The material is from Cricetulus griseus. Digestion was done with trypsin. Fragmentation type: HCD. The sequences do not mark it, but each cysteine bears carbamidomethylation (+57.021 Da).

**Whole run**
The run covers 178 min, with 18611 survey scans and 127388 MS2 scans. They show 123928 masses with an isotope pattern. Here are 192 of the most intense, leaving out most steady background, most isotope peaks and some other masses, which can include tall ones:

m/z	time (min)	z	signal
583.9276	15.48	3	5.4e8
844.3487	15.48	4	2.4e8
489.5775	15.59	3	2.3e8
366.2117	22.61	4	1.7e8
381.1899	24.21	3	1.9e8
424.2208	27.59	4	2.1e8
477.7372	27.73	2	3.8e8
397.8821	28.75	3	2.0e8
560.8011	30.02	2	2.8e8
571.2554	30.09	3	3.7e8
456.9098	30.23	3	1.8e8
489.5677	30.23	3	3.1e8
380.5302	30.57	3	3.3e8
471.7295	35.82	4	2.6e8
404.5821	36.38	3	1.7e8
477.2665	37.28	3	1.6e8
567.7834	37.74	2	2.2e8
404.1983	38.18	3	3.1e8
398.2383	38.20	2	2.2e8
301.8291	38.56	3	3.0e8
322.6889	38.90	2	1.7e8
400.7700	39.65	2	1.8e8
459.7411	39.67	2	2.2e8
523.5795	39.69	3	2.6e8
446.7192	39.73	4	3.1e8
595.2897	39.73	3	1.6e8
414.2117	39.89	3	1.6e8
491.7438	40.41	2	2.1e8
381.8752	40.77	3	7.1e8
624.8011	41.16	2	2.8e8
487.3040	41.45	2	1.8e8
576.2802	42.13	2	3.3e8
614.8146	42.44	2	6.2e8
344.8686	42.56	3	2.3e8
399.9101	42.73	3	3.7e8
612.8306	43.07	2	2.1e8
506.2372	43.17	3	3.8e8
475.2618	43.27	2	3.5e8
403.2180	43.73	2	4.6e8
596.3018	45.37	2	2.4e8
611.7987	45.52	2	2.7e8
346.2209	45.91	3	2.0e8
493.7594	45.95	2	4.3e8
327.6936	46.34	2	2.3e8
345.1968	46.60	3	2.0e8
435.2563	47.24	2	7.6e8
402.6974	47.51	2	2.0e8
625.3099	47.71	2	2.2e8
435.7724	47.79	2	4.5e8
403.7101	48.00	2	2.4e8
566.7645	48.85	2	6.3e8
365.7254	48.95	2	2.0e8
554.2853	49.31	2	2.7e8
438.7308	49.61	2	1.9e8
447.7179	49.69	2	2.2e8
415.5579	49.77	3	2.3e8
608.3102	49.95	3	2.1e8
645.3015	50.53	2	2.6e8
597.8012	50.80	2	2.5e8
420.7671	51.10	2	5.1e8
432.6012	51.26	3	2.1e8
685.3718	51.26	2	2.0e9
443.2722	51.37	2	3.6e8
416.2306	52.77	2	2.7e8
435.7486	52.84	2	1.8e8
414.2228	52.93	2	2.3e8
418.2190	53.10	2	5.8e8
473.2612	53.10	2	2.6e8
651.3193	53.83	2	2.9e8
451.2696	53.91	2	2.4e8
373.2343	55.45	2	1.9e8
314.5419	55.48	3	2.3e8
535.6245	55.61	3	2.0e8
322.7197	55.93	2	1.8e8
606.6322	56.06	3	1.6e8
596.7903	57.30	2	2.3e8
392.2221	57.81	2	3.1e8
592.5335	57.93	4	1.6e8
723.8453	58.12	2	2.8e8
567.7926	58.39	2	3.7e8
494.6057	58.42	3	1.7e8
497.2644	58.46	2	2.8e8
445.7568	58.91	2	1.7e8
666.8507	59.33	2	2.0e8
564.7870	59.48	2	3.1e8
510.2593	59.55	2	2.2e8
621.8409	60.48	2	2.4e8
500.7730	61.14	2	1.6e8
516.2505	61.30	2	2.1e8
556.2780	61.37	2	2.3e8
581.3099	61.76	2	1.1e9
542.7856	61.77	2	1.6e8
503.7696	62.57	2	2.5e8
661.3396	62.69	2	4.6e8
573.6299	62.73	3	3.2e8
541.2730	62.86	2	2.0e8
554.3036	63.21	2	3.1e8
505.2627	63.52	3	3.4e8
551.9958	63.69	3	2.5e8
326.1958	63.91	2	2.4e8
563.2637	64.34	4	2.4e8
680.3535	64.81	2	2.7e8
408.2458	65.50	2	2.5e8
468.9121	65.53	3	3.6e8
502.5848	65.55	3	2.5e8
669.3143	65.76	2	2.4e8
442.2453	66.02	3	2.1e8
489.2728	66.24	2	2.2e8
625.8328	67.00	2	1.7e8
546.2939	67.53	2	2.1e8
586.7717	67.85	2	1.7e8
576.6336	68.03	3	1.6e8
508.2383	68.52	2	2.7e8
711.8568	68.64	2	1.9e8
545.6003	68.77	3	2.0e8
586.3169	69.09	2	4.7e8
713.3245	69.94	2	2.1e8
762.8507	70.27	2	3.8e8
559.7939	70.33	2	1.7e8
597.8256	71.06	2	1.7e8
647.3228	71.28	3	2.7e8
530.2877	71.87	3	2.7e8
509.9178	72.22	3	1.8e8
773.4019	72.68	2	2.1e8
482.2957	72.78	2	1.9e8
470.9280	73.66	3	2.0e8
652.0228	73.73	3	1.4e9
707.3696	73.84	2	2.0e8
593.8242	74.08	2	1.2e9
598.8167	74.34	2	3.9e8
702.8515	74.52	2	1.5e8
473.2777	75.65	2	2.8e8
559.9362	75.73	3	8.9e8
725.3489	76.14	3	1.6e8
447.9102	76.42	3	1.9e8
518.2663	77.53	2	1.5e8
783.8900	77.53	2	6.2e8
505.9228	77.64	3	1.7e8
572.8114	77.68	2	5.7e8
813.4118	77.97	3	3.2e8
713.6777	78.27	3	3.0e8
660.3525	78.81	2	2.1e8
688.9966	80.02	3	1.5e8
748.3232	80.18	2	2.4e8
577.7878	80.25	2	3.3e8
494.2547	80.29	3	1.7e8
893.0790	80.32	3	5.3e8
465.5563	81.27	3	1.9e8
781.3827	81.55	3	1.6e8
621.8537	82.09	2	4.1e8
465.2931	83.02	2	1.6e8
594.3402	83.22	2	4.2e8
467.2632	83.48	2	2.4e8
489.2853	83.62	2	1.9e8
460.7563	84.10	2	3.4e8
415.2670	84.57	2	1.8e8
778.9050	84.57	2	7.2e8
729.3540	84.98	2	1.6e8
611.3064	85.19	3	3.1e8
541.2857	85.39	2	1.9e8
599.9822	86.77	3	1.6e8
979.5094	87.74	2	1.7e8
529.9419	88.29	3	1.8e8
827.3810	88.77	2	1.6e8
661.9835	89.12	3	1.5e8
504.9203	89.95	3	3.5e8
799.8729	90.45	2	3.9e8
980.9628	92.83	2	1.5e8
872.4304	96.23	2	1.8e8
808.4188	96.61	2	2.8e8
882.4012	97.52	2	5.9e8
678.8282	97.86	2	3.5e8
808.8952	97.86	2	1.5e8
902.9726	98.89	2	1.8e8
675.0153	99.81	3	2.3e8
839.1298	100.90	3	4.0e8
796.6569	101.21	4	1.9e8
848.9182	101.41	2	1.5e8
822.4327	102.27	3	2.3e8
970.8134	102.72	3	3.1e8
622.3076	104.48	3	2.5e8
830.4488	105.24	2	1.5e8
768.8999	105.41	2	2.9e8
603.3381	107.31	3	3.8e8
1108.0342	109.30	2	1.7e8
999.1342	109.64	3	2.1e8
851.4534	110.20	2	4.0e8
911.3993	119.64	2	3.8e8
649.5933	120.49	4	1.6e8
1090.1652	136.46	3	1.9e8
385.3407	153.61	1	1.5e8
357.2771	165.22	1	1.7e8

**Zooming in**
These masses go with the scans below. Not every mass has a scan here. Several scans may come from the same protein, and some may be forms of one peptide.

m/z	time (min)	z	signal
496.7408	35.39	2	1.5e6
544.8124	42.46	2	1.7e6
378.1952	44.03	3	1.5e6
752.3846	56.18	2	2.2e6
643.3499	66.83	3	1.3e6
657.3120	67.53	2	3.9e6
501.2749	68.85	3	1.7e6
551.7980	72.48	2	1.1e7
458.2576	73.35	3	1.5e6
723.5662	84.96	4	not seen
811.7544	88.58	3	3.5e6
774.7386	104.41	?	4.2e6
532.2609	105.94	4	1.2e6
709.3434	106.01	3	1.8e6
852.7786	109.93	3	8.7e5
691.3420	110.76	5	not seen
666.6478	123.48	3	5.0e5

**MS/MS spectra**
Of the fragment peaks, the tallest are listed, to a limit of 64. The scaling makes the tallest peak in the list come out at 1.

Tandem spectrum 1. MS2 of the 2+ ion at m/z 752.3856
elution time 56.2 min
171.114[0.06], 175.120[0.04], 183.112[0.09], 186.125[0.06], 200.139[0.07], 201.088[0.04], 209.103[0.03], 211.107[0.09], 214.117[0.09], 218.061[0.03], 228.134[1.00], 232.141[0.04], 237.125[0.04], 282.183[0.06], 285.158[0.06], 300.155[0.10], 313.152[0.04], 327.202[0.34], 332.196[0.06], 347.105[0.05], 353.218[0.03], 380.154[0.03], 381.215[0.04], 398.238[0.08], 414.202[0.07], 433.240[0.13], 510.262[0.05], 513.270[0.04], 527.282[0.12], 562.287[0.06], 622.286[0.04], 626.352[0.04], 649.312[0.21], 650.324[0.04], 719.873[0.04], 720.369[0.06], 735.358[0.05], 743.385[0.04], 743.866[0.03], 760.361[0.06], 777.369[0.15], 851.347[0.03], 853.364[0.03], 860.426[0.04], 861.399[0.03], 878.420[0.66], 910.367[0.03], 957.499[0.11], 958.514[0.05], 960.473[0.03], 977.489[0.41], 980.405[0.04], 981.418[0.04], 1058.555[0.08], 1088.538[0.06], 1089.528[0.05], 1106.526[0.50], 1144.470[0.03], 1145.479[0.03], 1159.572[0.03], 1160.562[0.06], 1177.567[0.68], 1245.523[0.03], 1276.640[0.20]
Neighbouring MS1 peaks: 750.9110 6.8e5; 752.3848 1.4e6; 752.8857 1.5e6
What it could be:
- LNVAEVTQSETGQK, probability 0.99
Ion assignments:
VA internal	171.114
NV-CO internal	186.125
a2	200.139
AE internal	201.088
b2-NH3	211.107
NV internal	214.117
b2	228.134
NVA internal	285.158
VAE internal	300.155
b3	327.202
y3	332.196
b4-NH3	381.215
b4	398.238
y4	433.240
b5	527.282
y5	562.287
b6	626.352
y6	649.312
parent-H2O++	743.385
parent-NH3++	743.866
y7	777.369
y8-NH3	861.399
y8	878.420
y9-NH3	960.473
y9	977.489
y10	1106.526
y11	1177.567
y12	1276.640

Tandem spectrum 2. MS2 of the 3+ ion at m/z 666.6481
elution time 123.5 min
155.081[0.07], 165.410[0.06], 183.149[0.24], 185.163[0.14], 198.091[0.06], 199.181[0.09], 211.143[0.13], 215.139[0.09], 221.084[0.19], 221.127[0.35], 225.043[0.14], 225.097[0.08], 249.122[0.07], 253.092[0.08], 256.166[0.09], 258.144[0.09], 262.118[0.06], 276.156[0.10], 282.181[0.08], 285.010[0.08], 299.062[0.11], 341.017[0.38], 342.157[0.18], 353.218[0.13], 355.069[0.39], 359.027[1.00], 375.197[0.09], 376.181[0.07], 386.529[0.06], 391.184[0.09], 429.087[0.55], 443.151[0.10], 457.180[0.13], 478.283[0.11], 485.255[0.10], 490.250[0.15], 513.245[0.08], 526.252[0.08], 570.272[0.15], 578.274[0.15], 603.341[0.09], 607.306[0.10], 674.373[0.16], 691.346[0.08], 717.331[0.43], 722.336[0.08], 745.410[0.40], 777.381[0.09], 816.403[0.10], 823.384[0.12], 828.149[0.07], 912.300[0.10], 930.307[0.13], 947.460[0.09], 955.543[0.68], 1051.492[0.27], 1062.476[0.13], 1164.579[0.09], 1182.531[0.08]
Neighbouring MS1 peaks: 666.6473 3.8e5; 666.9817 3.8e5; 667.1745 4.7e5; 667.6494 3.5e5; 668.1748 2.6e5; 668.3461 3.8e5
What it could be:
- TKYDVDTLDMVFLDHW, probability 0.99
Ion assignments:
y2	342.157
b3-H2O	375.197
b3-NH3	376.181
y3	457.180
FLDH internal	513.245
b9++	526.252
y4	570.272
b5	607.306
y5	717.331
b6	722.336
y6	816.403
b7	823.384
y7	947.460
b9	1051.492
y8	1062.476
b10	1182.531

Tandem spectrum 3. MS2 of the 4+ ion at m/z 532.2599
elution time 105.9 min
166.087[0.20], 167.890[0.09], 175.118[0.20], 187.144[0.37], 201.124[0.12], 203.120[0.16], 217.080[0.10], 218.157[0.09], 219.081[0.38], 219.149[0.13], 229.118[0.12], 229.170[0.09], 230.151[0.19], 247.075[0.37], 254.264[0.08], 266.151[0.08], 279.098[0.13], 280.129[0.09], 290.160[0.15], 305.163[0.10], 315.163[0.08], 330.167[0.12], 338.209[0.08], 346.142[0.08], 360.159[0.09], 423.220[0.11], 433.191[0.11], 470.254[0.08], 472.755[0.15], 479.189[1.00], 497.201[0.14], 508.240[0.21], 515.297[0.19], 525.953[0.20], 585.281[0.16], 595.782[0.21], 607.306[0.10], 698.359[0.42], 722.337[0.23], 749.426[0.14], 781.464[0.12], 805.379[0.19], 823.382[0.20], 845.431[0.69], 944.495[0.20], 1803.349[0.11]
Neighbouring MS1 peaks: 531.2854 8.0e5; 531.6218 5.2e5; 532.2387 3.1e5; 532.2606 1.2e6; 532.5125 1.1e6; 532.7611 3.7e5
Against scan 2, this peptide measures about 128.09 Da heavier. Recurring here: scan 2's b5, b6 and b7. Shifted by that mass: that scan's y2 to 470.254 (y3 here), y3 to 585.281 (y4 here), y4 to 698.359 (y5 here), y5 to 845.431 (y6 here), y6 to 944.495 (y7 here).
What it could be:
- TKYDVDTLDMVFLDHWK, probability 0.99
Ion assignments:
b2	230.151
DTL internal	330.167
DMV internal	346.142
LDM internal	360.159
y6++	423.220
y3	470.254
y7++	472.755
b4	508.240
y4	585.281
y9++	595.782
b5	607.306
y5	698.359
b6	722.337
b7-H2O	805.379
b7	823.382
y6	845.431
y7	944.495

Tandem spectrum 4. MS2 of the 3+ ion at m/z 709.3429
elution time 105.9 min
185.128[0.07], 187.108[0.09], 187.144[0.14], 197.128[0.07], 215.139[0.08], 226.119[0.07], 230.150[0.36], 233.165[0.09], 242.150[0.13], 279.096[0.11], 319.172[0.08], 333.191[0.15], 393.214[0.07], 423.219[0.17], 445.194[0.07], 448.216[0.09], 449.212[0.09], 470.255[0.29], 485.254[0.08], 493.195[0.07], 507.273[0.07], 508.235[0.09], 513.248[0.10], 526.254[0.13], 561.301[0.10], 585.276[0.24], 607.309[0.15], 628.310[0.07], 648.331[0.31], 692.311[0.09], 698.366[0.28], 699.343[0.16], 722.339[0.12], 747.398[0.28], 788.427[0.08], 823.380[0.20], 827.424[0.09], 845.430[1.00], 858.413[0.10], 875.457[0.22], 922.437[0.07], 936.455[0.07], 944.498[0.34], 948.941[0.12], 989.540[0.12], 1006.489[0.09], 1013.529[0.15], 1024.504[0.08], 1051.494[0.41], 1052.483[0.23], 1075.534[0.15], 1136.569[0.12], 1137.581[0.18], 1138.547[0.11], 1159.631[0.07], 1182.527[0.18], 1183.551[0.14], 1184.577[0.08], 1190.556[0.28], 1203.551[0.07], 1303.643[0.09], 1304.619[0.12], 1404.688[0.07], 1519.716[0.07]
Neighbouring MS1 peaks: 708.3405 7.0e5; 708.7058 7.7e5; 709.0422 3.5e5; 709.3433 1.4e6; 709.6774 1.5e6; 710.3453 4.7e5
Same neutral mass as scan 3, at another charge and at about the same time. The peaks in common include scan 3's b6, b7, y3, y4, y5, y6, y6++ and y7.
What it could be:
- TKYDVDTLDMVFLDHWK, probability 0.99
Ion assignments:
TL-CO internal	187.144
TL-H2O internal	197.128
TL internal	215.139
b2	230.150
YD internal	279.096
y2	333.191
b3	393.214
y6++	423.219
DTLD internal	445.194
y3	470.255
b4	508.235
b9++	526.254
y4	585.276
b5	607.309
y5	698.366
b6	722.339
b7	823.380
y6-H2O	827.424
y6	845.430
y14-H2O++	858.413
b8	936.455
y7	944.498
y15++	948.941
b9	1051.494
y8	1075.534
b10	1182.527
y9	1190.556
y10	1303.643
y11	1404.688
y12	1519.716
Probably co-isolated: FPHPSQLDTLIQVSIESGR, 3+, precursor 708.70. Ions: y3 319.172, y4 448.216, y5 561.301, y6 648.331, y7 747.398, y8 875.457, b8 922.437, b10 1136.569

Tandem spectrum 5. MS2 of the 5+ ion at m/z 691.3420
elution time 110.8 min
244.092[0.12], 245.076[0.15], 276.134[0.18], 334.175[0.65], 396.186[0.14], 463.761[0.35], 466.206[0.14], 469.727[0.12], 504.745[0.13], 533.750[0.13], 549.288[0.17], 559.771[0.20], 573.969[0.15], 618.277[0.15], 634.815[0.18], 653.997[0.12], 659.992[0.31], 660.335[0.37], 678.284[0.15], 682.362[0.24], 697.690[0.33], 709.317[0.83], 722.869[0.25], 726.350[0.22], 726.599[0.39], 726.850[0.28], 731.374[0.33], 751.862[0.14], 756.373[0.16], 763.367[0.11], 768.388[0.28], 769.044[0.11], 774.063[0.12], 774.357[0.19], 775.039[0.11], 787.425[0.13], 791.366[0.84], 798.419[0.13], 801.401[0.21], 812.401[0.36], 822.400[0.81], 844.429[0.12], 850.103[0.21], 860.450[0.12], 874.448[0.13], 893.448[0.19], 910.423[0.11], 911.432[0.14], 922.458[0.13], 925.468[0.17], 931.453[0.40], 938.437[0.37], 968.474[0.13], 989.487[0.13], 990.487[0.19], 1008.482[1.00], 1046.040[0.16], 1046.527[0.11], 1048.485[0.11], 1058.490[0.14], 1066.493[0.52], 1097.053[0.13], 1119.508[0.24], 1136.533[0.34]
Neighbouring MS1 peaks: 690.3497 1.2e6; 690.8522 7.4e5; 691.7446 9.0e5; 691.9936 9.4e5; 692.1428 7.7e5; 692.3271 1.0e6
What it could be: no peptide assigned
Part of the spectrum fits: QHEAPDLFQWLCSDSLK, 3+, precursor 691.99. Ions: b4 466.206, y5 549.288, b6 678.284, y6 709.317, b7 791.366, y7 822.400, b8 938.437, y8 1008.482, b9 1066.493, y9 1136.533

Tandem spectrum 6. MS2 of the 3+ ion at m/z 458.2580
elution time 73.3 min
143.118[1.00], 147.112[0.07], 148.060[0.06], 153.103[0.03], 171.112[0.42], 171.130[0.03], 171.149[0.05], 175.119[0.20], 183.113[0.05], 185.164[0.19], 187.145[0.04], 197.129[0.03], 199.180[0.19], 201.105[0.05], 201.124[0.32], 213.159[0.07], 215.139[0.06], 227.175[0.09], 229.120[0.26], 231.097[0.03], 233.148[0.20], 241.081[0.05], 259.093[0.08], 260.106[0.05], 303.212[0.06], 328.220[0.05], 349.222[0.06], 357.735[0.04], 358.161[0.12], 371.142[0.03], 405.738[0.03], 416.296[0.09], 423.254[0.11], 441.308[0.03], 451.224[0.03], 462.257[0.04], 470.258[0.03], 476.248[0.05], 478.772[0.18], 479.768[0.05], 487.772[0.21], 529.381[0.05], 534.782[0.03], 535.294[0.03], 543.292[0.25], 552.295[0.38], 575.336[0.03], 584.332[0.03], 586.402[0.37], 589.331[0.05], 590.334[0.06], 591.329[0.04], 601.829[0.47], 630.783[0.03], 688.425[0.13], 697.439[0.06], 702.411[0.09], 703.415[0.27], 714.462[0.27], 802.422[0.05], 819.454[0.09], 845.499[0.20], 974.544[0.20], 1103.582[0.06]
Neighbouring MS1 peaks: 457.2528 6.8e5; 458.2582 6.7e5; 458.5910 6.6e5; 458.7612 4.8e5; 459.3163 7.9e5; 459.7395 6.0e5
What it could be:
- AVVEEMQGLLKR, probability 0.99
Ion assignments:
a2	143.118
b2-H2O	153.103
b2	171.112
y1	175.119
LL-CO internal	199.180
VE-CO internal	201.124
LL internal	227.175
VE internal	229.120
EE-CO internal	231.097
EE-H2O internal	241.081
EE internal	259.093
MQ internal	260.106
y2	303.212
y6-NH3++	349.222
y6++	357.735
VEE internal	358.161
y3	416.296
y7++	423.254
y8-H2O++	478.772
y8++	487.772
y4	529.381
y9-H2O++	543.292
y9++	552.295
y5	586.402
y10++	601.829
y6-NH3	697.439
y6	714.462
y7	845.499
y8	974.544
y9	1103.582

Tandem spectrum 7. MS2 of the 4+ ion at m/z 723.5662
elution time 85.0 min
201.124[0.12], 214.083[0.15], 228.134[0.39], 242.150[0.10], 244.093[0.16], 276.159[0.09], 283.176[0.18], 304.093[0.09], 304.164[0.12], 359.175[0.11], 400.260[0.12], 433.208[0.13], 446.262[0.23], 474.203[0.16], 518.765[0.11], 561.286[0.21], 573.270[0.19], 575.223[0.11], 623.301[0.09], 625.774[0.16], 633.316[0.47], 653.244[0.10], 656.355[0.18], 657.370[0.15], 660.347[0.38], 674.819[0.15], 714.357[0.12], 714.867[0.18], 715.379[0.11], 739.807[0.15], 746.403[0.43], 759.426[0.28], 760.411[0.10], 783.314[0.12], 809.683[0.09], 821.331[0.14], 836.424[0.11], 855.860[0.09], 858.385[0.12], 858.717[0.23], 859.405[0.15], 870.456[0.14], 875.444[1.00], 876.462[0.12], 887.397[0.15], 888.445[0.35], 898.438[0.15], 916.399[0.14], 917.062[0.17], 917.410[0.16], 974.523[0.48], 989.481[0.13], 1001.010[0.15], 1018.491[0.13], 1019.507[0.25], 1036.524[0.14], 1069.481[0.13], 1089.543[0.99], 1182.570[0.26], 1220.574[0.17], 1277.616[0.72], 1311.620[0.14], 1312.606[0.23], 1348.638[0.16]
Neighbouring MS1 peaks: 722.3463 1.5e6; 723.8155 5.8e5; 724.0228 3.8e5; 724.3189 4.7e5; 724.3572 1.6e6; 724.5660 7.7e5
What it could be:
- GSSSFECTHYSSHLEYMEVVDGLEK, probability 0.99
Ion assignments:
b3-H2O	214.083
y2	276.159
y4	446.262
y5	561.286
y6	660.347
y7	759.426
y21+++	858.385
y21+++ isotope	858.717
y15-H2O++	859.405
y8-H2O	870.456
y22+++	887.397
y23+++	916.399
y17++	1018.491
y9	1019.507
y10	1182.570
y11	1311.620
Probably co-isolated: VAGMDVELTVEER, 2+, precursor 724.35. Ions: b3 228.134, y2 304.164, b4 359.175, y3 433.208, b5 474.203, b6 573.270, y6 746.403, y7 875.444, y8 974.523, y9 1089.543, y12 1348.638

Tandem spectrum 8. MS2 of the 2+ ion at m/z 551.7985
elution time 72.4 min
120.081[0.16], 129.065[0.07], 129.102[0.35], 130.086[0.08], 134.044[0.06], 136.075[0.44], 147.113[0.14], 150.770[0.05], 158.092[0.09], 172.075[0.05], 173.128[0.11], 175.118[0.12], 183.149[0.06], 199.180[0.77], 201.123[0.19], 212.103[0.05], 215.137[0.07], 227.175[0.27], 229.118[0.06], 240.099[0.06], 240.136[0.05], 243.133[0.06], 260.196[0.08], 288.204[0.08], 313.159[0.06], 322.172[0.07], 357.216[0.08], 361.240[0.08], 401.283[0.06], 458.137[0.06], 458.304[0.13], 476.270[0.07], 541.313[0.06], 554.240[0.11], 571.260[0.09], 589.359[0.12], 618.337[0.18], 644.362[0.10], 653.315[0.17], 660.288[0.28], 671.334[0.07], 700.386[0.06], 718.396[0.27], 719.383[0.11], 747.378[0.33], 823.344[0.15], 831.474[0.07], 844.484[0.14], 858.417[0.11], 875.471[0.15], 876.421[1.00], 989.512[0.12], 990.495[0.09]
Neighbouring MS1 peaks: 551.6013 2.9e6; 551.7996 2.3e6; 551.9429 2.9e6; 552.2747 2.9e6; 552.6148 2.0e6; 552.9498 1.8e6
What it could be:
- LLEECGLLR, probability 0.99
Ion assignments:
y1-NH3	158.092
y1	175.118
a2	199.180
LE-CO internal	215.137
b2	227.175
LE internal	243.133
y2	288.204
y3	401.283
y4	458.304
y5	618.337
y6	747.378
y7-H2O	858.417
y7	876.421
y8	989.512

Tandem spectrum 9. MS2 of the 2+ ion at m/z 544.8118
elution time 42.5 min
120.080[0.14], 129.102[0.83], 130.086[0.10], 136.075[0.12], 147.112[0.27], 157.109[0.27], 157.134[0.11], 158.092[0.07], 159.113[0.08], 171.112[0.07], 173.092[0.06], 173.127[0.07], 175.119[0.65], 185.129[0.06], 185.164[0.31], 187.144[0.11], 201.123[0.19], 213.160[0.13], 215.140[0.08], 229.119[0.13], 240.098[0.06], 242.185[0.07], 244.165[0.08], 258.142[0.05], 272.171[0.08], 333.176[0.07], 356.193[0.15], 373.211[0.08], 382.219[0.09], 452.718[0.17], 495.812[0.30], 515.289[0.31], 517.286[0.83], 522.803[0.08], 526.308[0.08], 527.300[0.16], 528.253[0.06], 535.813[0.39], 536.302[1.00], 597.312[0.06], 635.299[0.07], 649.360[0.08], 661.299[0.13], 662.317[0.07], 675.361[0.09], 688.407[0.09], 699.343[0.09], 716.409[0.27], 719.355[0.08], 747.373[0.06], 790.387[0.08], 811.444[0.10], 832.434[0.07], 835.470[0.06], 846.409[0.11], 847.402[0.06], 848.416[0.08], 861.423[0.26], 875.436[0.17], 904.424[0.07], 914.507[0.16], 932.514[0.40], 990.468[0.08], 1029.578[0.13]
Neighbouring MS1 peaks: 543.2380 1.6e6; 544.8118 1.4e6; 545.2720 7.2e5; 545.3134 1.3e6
What it could be:
- RPSVYLPTR, probability 0.99
Ion assignments:
immonium Y	136.075
y1-H2O	157.109
y1-NH3	158.092
y1	175.119
y3-NH3	356.193
parent-H2O++	535.813
parent-NH3++	536.302
y5	649.360
a6	688.407
b6	716.409
y7	835.470
b8	914.507
y8	932.514

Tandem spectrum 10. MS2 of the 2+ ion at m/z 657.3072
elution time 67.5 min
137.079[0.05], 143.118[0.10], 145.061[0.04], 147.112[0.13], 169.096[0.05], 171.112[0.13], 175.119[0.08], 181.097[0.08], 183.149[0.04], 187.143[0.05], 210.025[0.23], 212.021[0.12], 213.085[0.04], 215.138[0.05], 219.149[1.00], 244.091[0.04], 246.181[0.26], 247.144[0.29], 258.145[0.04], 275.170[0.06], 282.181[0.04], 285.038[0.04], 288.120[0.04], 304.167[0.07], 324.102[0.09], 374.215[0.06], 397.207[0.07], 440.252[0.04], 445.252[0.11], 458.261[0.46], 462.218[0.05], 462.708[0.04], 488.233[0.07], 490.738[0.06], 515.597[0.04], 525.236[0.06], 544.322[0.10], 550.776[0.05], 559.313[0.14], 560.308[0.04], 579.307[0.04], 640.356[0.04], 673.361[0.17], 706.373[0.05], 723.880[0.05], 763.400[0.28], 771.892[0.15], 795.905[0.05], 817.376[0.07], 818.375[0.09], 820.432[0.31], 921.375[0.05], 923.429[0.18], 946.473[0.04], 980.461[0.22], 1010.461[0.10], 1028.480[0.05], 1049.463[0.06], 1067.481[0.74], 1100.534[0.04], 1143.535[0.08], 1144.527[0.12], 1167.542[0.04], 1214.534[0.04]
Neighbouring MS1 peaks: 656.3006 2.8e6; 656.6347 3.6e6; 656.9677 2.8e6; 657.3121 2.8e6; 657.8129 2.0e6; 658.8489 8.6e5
What it could be:
- FVGSCGFTPDVK, probability 0.90
Ion assignments:
GS internal	145.061
y1	147.112
PD internal	213.085
a2	219.149
y2	246.181
b2	247.144
b3	304.167
y4-H2O	440.252
y4	458.261
y8++	462.218
y10-H2O++	525.236
y5	559.313
y6	706.373
y7	763.400
y8	923.429
y9	1010.461
y10-H2O	1049.463
y10	1067.481

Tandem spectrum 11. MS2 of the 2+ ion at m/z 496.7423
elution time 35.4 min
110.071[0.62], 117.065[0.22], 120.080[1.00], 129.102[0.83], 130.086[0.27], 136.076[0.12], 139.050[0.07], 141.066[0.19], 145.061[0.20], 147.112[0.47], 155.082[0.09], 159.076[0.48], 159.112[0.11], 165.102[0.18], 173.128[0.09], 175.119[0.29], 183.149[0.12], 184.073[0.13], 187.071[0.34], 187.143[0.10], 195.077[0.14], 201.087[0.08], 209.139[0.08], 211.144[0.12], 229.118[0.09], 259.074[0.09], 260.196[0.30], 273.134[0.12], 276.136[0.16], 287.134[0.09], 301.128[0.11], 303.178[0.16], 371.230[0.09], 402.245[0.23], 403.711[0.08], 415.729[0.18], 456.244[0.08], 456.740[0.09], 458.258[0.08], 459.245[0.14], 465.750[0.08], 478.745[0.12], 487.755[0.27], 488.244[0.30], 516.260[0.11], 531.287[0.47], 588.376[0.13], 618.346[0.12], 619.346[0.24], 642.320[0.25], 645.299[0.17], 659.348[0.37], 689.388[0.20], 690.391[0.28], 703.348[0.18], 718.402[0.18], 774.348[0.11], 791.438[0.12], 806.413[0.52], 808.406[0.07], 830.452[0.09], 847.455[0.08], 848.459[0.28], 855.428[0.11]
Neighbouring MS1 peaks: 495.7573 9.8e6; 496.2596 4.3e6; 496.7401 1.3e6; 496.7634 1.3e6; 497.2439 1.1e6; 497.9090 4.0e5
What it could be:
- GEFQEVQR, probability 0.99
Ion assignments:
immonium F	120.080
a2	159.076
y1	175.119
b2	187.071
y2	303.178
y3	402.245
y6++	403.711
y4	531.287
y5-NH3	642.320
y5	659.348
y6	806.413

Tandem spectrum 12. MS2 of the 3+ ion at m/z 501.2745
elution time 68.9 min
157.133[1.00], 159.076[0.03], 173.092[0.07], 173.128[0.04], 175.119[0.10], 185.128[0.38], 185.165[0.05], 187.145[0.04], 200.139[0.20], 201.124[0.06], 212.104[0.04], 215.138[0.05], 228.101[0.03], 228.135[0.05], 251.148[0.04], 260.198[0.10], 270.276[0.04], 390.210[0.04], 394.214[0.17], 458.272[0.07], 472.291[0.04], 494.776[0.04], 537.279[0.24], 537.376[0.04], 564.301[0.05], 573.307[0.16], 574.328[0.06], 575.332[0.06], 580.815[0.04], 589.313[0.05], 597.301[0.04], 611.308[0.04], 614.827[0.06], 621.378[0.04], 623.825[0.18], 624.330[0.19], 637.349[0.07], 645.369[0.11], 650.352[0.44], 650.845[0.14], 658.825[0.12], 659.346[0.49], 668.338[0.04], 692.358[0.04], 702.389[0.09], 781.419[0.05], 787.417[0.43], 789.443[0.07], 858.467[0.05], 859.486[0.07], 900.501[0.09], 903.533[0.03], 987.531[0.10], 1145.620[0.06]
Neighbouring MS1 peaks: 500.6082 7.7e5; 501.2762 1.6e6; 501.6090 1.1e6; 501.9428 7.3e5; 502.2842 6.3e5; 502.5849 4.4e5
What it could be:
- ALATGTSIHLFNTR, probability 0.99
Ion assignments:
a2	157.133
TG internal	159.076
AT internal	173.092
SI-CO internal	173.128
y1	175.119
b2	185.128
SI internal	201.124
IH internal	251.148
y3	390.210
y6++	394.214
y4	537.279
y10-H2O++	564.301
y10++	573.307
y11-H2O++	614.827
y11++	623.825
y11++ isotope	624.330
y5	650.352
y12-NH3++	650.845
y12++	659.346
y6	787.417
y7	900.501
y8	987.531
y10	1145.620

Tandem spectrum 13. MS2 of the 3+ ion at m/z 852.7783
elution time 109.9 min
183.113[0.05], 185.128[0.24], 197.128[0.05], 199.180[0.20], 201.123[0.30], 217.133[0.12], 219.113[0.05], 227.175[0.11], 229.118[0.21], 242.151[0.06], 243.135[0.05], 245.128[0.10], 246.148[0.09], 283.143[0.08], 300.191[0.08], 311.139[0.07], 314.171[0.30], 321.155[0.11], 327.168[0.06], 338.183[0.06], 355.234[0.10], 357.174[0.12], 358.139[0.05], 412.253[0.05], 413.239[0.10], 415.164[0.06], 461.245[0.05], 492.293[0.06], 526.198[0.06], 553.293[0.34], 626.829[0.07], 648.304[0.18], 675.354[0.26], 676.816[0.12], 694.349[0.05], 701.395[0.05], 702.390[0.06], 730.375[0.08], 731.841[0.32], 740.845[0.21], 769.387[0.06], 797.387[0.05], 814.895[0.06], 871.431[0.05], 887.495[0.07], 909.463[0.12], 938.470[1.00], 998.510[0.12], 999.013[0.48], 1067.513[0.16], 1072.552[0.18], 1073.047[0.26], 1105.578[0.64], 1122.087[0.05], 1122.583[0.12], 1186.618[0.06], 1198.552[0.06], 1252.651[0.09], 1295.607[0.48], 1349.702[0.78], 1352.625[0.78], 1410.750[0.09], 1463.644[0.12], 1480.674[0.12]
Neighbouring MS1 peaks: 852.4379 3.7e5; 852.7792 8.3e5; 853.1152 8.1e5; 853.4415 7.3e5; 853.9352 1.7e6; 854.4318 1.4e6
What it could be:
- ALEVFPEFAAAHSN[Deamidated]LASVLQQQGK, probability 0.55
- none of these, probability 0.45
Ion assignments:
b2	185.128
b3	314.171
b4	413.239
y6	701.395
y8	887.495
y19++	999.013
y20++	1072.552
y20++ isotope	1073.047
y21++	1122.087
y21++ isotope	1122.583
y22++	1186.618
y13	1410.750

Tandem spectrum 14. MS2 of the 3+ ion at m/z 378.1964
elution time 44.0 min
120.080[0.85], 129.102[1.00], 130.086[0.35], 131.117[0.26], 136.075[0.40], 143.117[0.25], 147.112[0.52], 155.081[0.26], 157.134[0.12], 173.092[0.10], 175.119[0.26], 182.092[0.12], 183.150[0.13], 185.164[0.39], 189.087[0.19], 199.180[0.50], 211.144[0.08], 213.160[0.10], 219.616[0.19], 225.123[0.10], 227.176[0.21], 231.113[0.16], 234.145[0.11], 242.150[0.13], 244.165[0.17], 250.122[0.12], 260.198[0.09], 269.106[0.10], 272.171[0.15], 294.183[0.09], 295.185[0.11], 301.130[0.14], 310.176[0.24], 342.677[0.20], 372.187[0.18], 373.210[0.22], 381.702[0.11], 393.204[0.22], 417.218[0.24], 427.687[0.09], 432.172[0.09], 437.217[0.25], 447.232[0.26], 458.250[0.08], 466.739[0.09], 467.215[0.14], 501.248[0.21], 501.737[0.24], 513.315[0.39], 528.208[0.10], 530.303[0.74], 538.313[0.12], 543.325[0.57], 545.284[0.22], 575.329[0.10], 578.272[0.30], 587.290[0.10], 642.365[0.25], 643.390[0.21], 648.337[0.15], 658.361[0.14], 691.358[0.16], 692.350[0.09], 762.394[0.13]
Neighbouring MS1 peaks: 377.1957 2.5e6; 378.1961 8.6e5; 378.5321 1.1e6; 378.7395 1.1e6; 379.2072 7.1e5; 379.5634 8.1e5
What it could be:
- LQEALMHYK, probability 0.99
Ion assignments:
y1-H2O	129.102
y1-NH3	130.086
immonium Y	136.075
y1	147.112
b2-NH3	225.123
b2	242.150
y2	310.176
y6++	381.702
y7-H2O++	437.217
y3	447.232
y8-H2O++	501.248
y8-NH3++	501.737
y4	578.272
y5	691.358
y6	762.394

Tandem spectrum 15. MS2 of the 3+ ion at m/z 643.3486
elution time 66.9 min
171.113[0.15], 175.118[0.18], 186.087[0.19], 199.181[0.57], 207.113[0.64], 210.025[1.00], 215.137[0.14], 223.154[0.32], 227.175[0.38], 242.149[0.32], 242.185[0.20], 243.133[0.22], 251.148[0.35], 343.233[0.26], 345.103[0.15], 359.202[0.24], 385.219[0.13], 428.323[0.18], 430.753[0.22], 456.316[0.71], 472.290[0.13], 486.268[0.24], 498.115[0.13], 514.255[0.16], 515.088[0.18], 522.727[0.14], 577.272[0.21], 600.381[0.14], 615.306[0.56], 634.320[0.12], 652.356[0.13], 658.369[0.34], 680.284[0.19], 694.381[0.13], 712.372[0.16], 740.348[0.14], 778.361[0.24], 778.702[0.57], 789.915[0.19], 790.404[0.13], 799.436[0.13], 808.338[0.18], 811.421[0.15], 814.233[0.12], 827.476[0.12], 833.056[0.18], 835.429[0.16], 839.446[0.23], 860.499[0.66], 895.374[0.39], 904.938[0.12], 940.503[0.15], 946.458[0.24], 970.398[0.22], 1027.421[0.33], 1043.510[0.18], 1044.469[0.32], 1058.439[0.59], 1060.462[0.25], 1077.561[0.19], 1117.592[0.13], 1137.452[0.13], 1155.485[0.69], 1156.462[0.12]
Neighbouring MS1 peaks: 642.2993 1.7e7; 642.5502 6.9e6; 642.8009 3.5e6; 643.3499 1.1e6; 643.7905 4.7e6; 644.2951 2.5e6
What it could be:
- HLVFQSVEQPYKIPSR, probability 0.99
Ion assignments:
y1	175.118
a2	223.154
b2	251.148
y3	359.202
y7++	430.753
y4	472.290
y8-NH3++	486.268
y5	600.381
y11++	652.356
b6	712.372
y13++	789.915
y14++	839.446
y7	860.499
b8	940.503
y9	1117.592

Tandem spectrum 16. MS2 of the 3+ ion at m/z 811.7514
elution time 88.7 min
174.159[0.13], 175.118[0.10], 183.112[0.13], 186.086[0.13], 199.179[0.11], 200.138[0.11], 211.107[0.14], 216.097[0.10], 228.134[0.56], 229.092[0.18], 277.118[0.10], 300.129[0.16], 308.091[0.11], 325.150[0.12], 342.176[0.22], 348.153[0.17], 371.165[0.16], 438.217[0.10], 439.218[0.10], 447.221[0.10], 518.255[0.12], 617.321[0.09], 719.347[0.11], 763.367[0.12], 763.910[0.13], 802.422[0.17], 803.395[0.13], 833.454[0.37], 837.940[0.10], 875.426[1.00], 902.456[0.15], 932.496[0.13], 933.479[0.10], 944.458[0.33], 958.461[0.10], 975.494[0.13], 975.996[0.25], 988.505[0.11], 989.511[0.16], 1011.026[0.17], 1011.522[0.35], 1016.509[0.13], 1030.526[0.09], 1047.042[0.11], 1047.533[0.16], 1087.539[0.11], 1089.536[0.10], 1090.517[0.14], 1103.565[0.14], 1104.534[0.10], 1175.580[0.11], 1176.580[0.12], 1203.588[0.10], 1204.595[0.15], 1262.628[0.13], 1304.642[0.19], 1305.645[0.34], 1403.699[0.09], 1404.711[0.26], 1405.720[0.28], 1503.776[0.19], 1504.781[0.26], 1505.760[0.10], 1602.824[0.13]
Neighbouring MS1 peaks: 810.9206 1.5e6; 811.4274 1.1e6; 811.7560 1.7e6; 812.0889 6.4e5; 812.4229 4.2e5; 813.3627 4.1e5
What it could be: no confident match

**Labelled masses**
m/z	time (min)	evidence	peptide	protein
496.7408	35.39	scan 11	GEFQEVQR	Tbl2
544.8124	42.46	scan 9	RPSVYLPTR	Dda1
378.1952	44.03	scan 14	LQEALMHYK	UDP-N-acetylglucosamine--peptide N-acetylglucosaminyltransferase 110 kDa subunit (A0A061HYQ7)
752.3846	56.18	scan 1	LNVAEVTQSETGQK	Parvb
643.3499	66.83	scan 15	HLVFQSVEQPYKIPSR	Ndufs5
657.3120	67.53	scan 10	FVGSCGFTPDVK	Tbl2
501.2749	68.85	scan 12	ALATGTSIHLFNTR	Tbl2
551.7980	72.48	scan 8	LLEECGLLR	Comt
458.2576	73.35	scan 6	AVVEEMQGLLKR	Tbl2
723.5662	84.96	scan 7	GSSSFECTHYSSHLEYMEVVDGLEK	Comt
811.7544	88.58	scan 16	unassigned	-
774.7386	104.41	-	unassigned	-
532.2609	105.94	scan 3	TKYDVDTLDMVFLDHWK	Comt
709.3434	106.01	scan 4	TKYDVDTLDMVFLDHWK	Comt
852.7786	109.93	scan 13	ALEVFPEFAAAHSN[Deamidated]LASVLQQQGK (uncertain)	UDP-N-acetylglucosamine--peptide N-acetylglucosaminyltransferase 110 kDa subunit (A0A061HYQ7), if the peptide is right
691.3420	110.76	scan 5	unassigned	-
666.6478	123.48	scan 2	TKYDVDTLDMVFLDHW	Comt

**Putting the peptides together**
- Scans 2, 3, 4, 7 and 8: 4 peptides of Catechol O-methyltransferase (Comt, G3HEP7). These scans cover residues 172-188, 197-205 and 229-253 of its 265 residues.
- Scans 6, 10, 11 and 12: 4 peptides of Transducin beta-like protein 2 (Tbl2, A0A3L7HMJ0). These scans cover residues 240-251, 261-268, 343-356 and 403-414 of its 443 residues.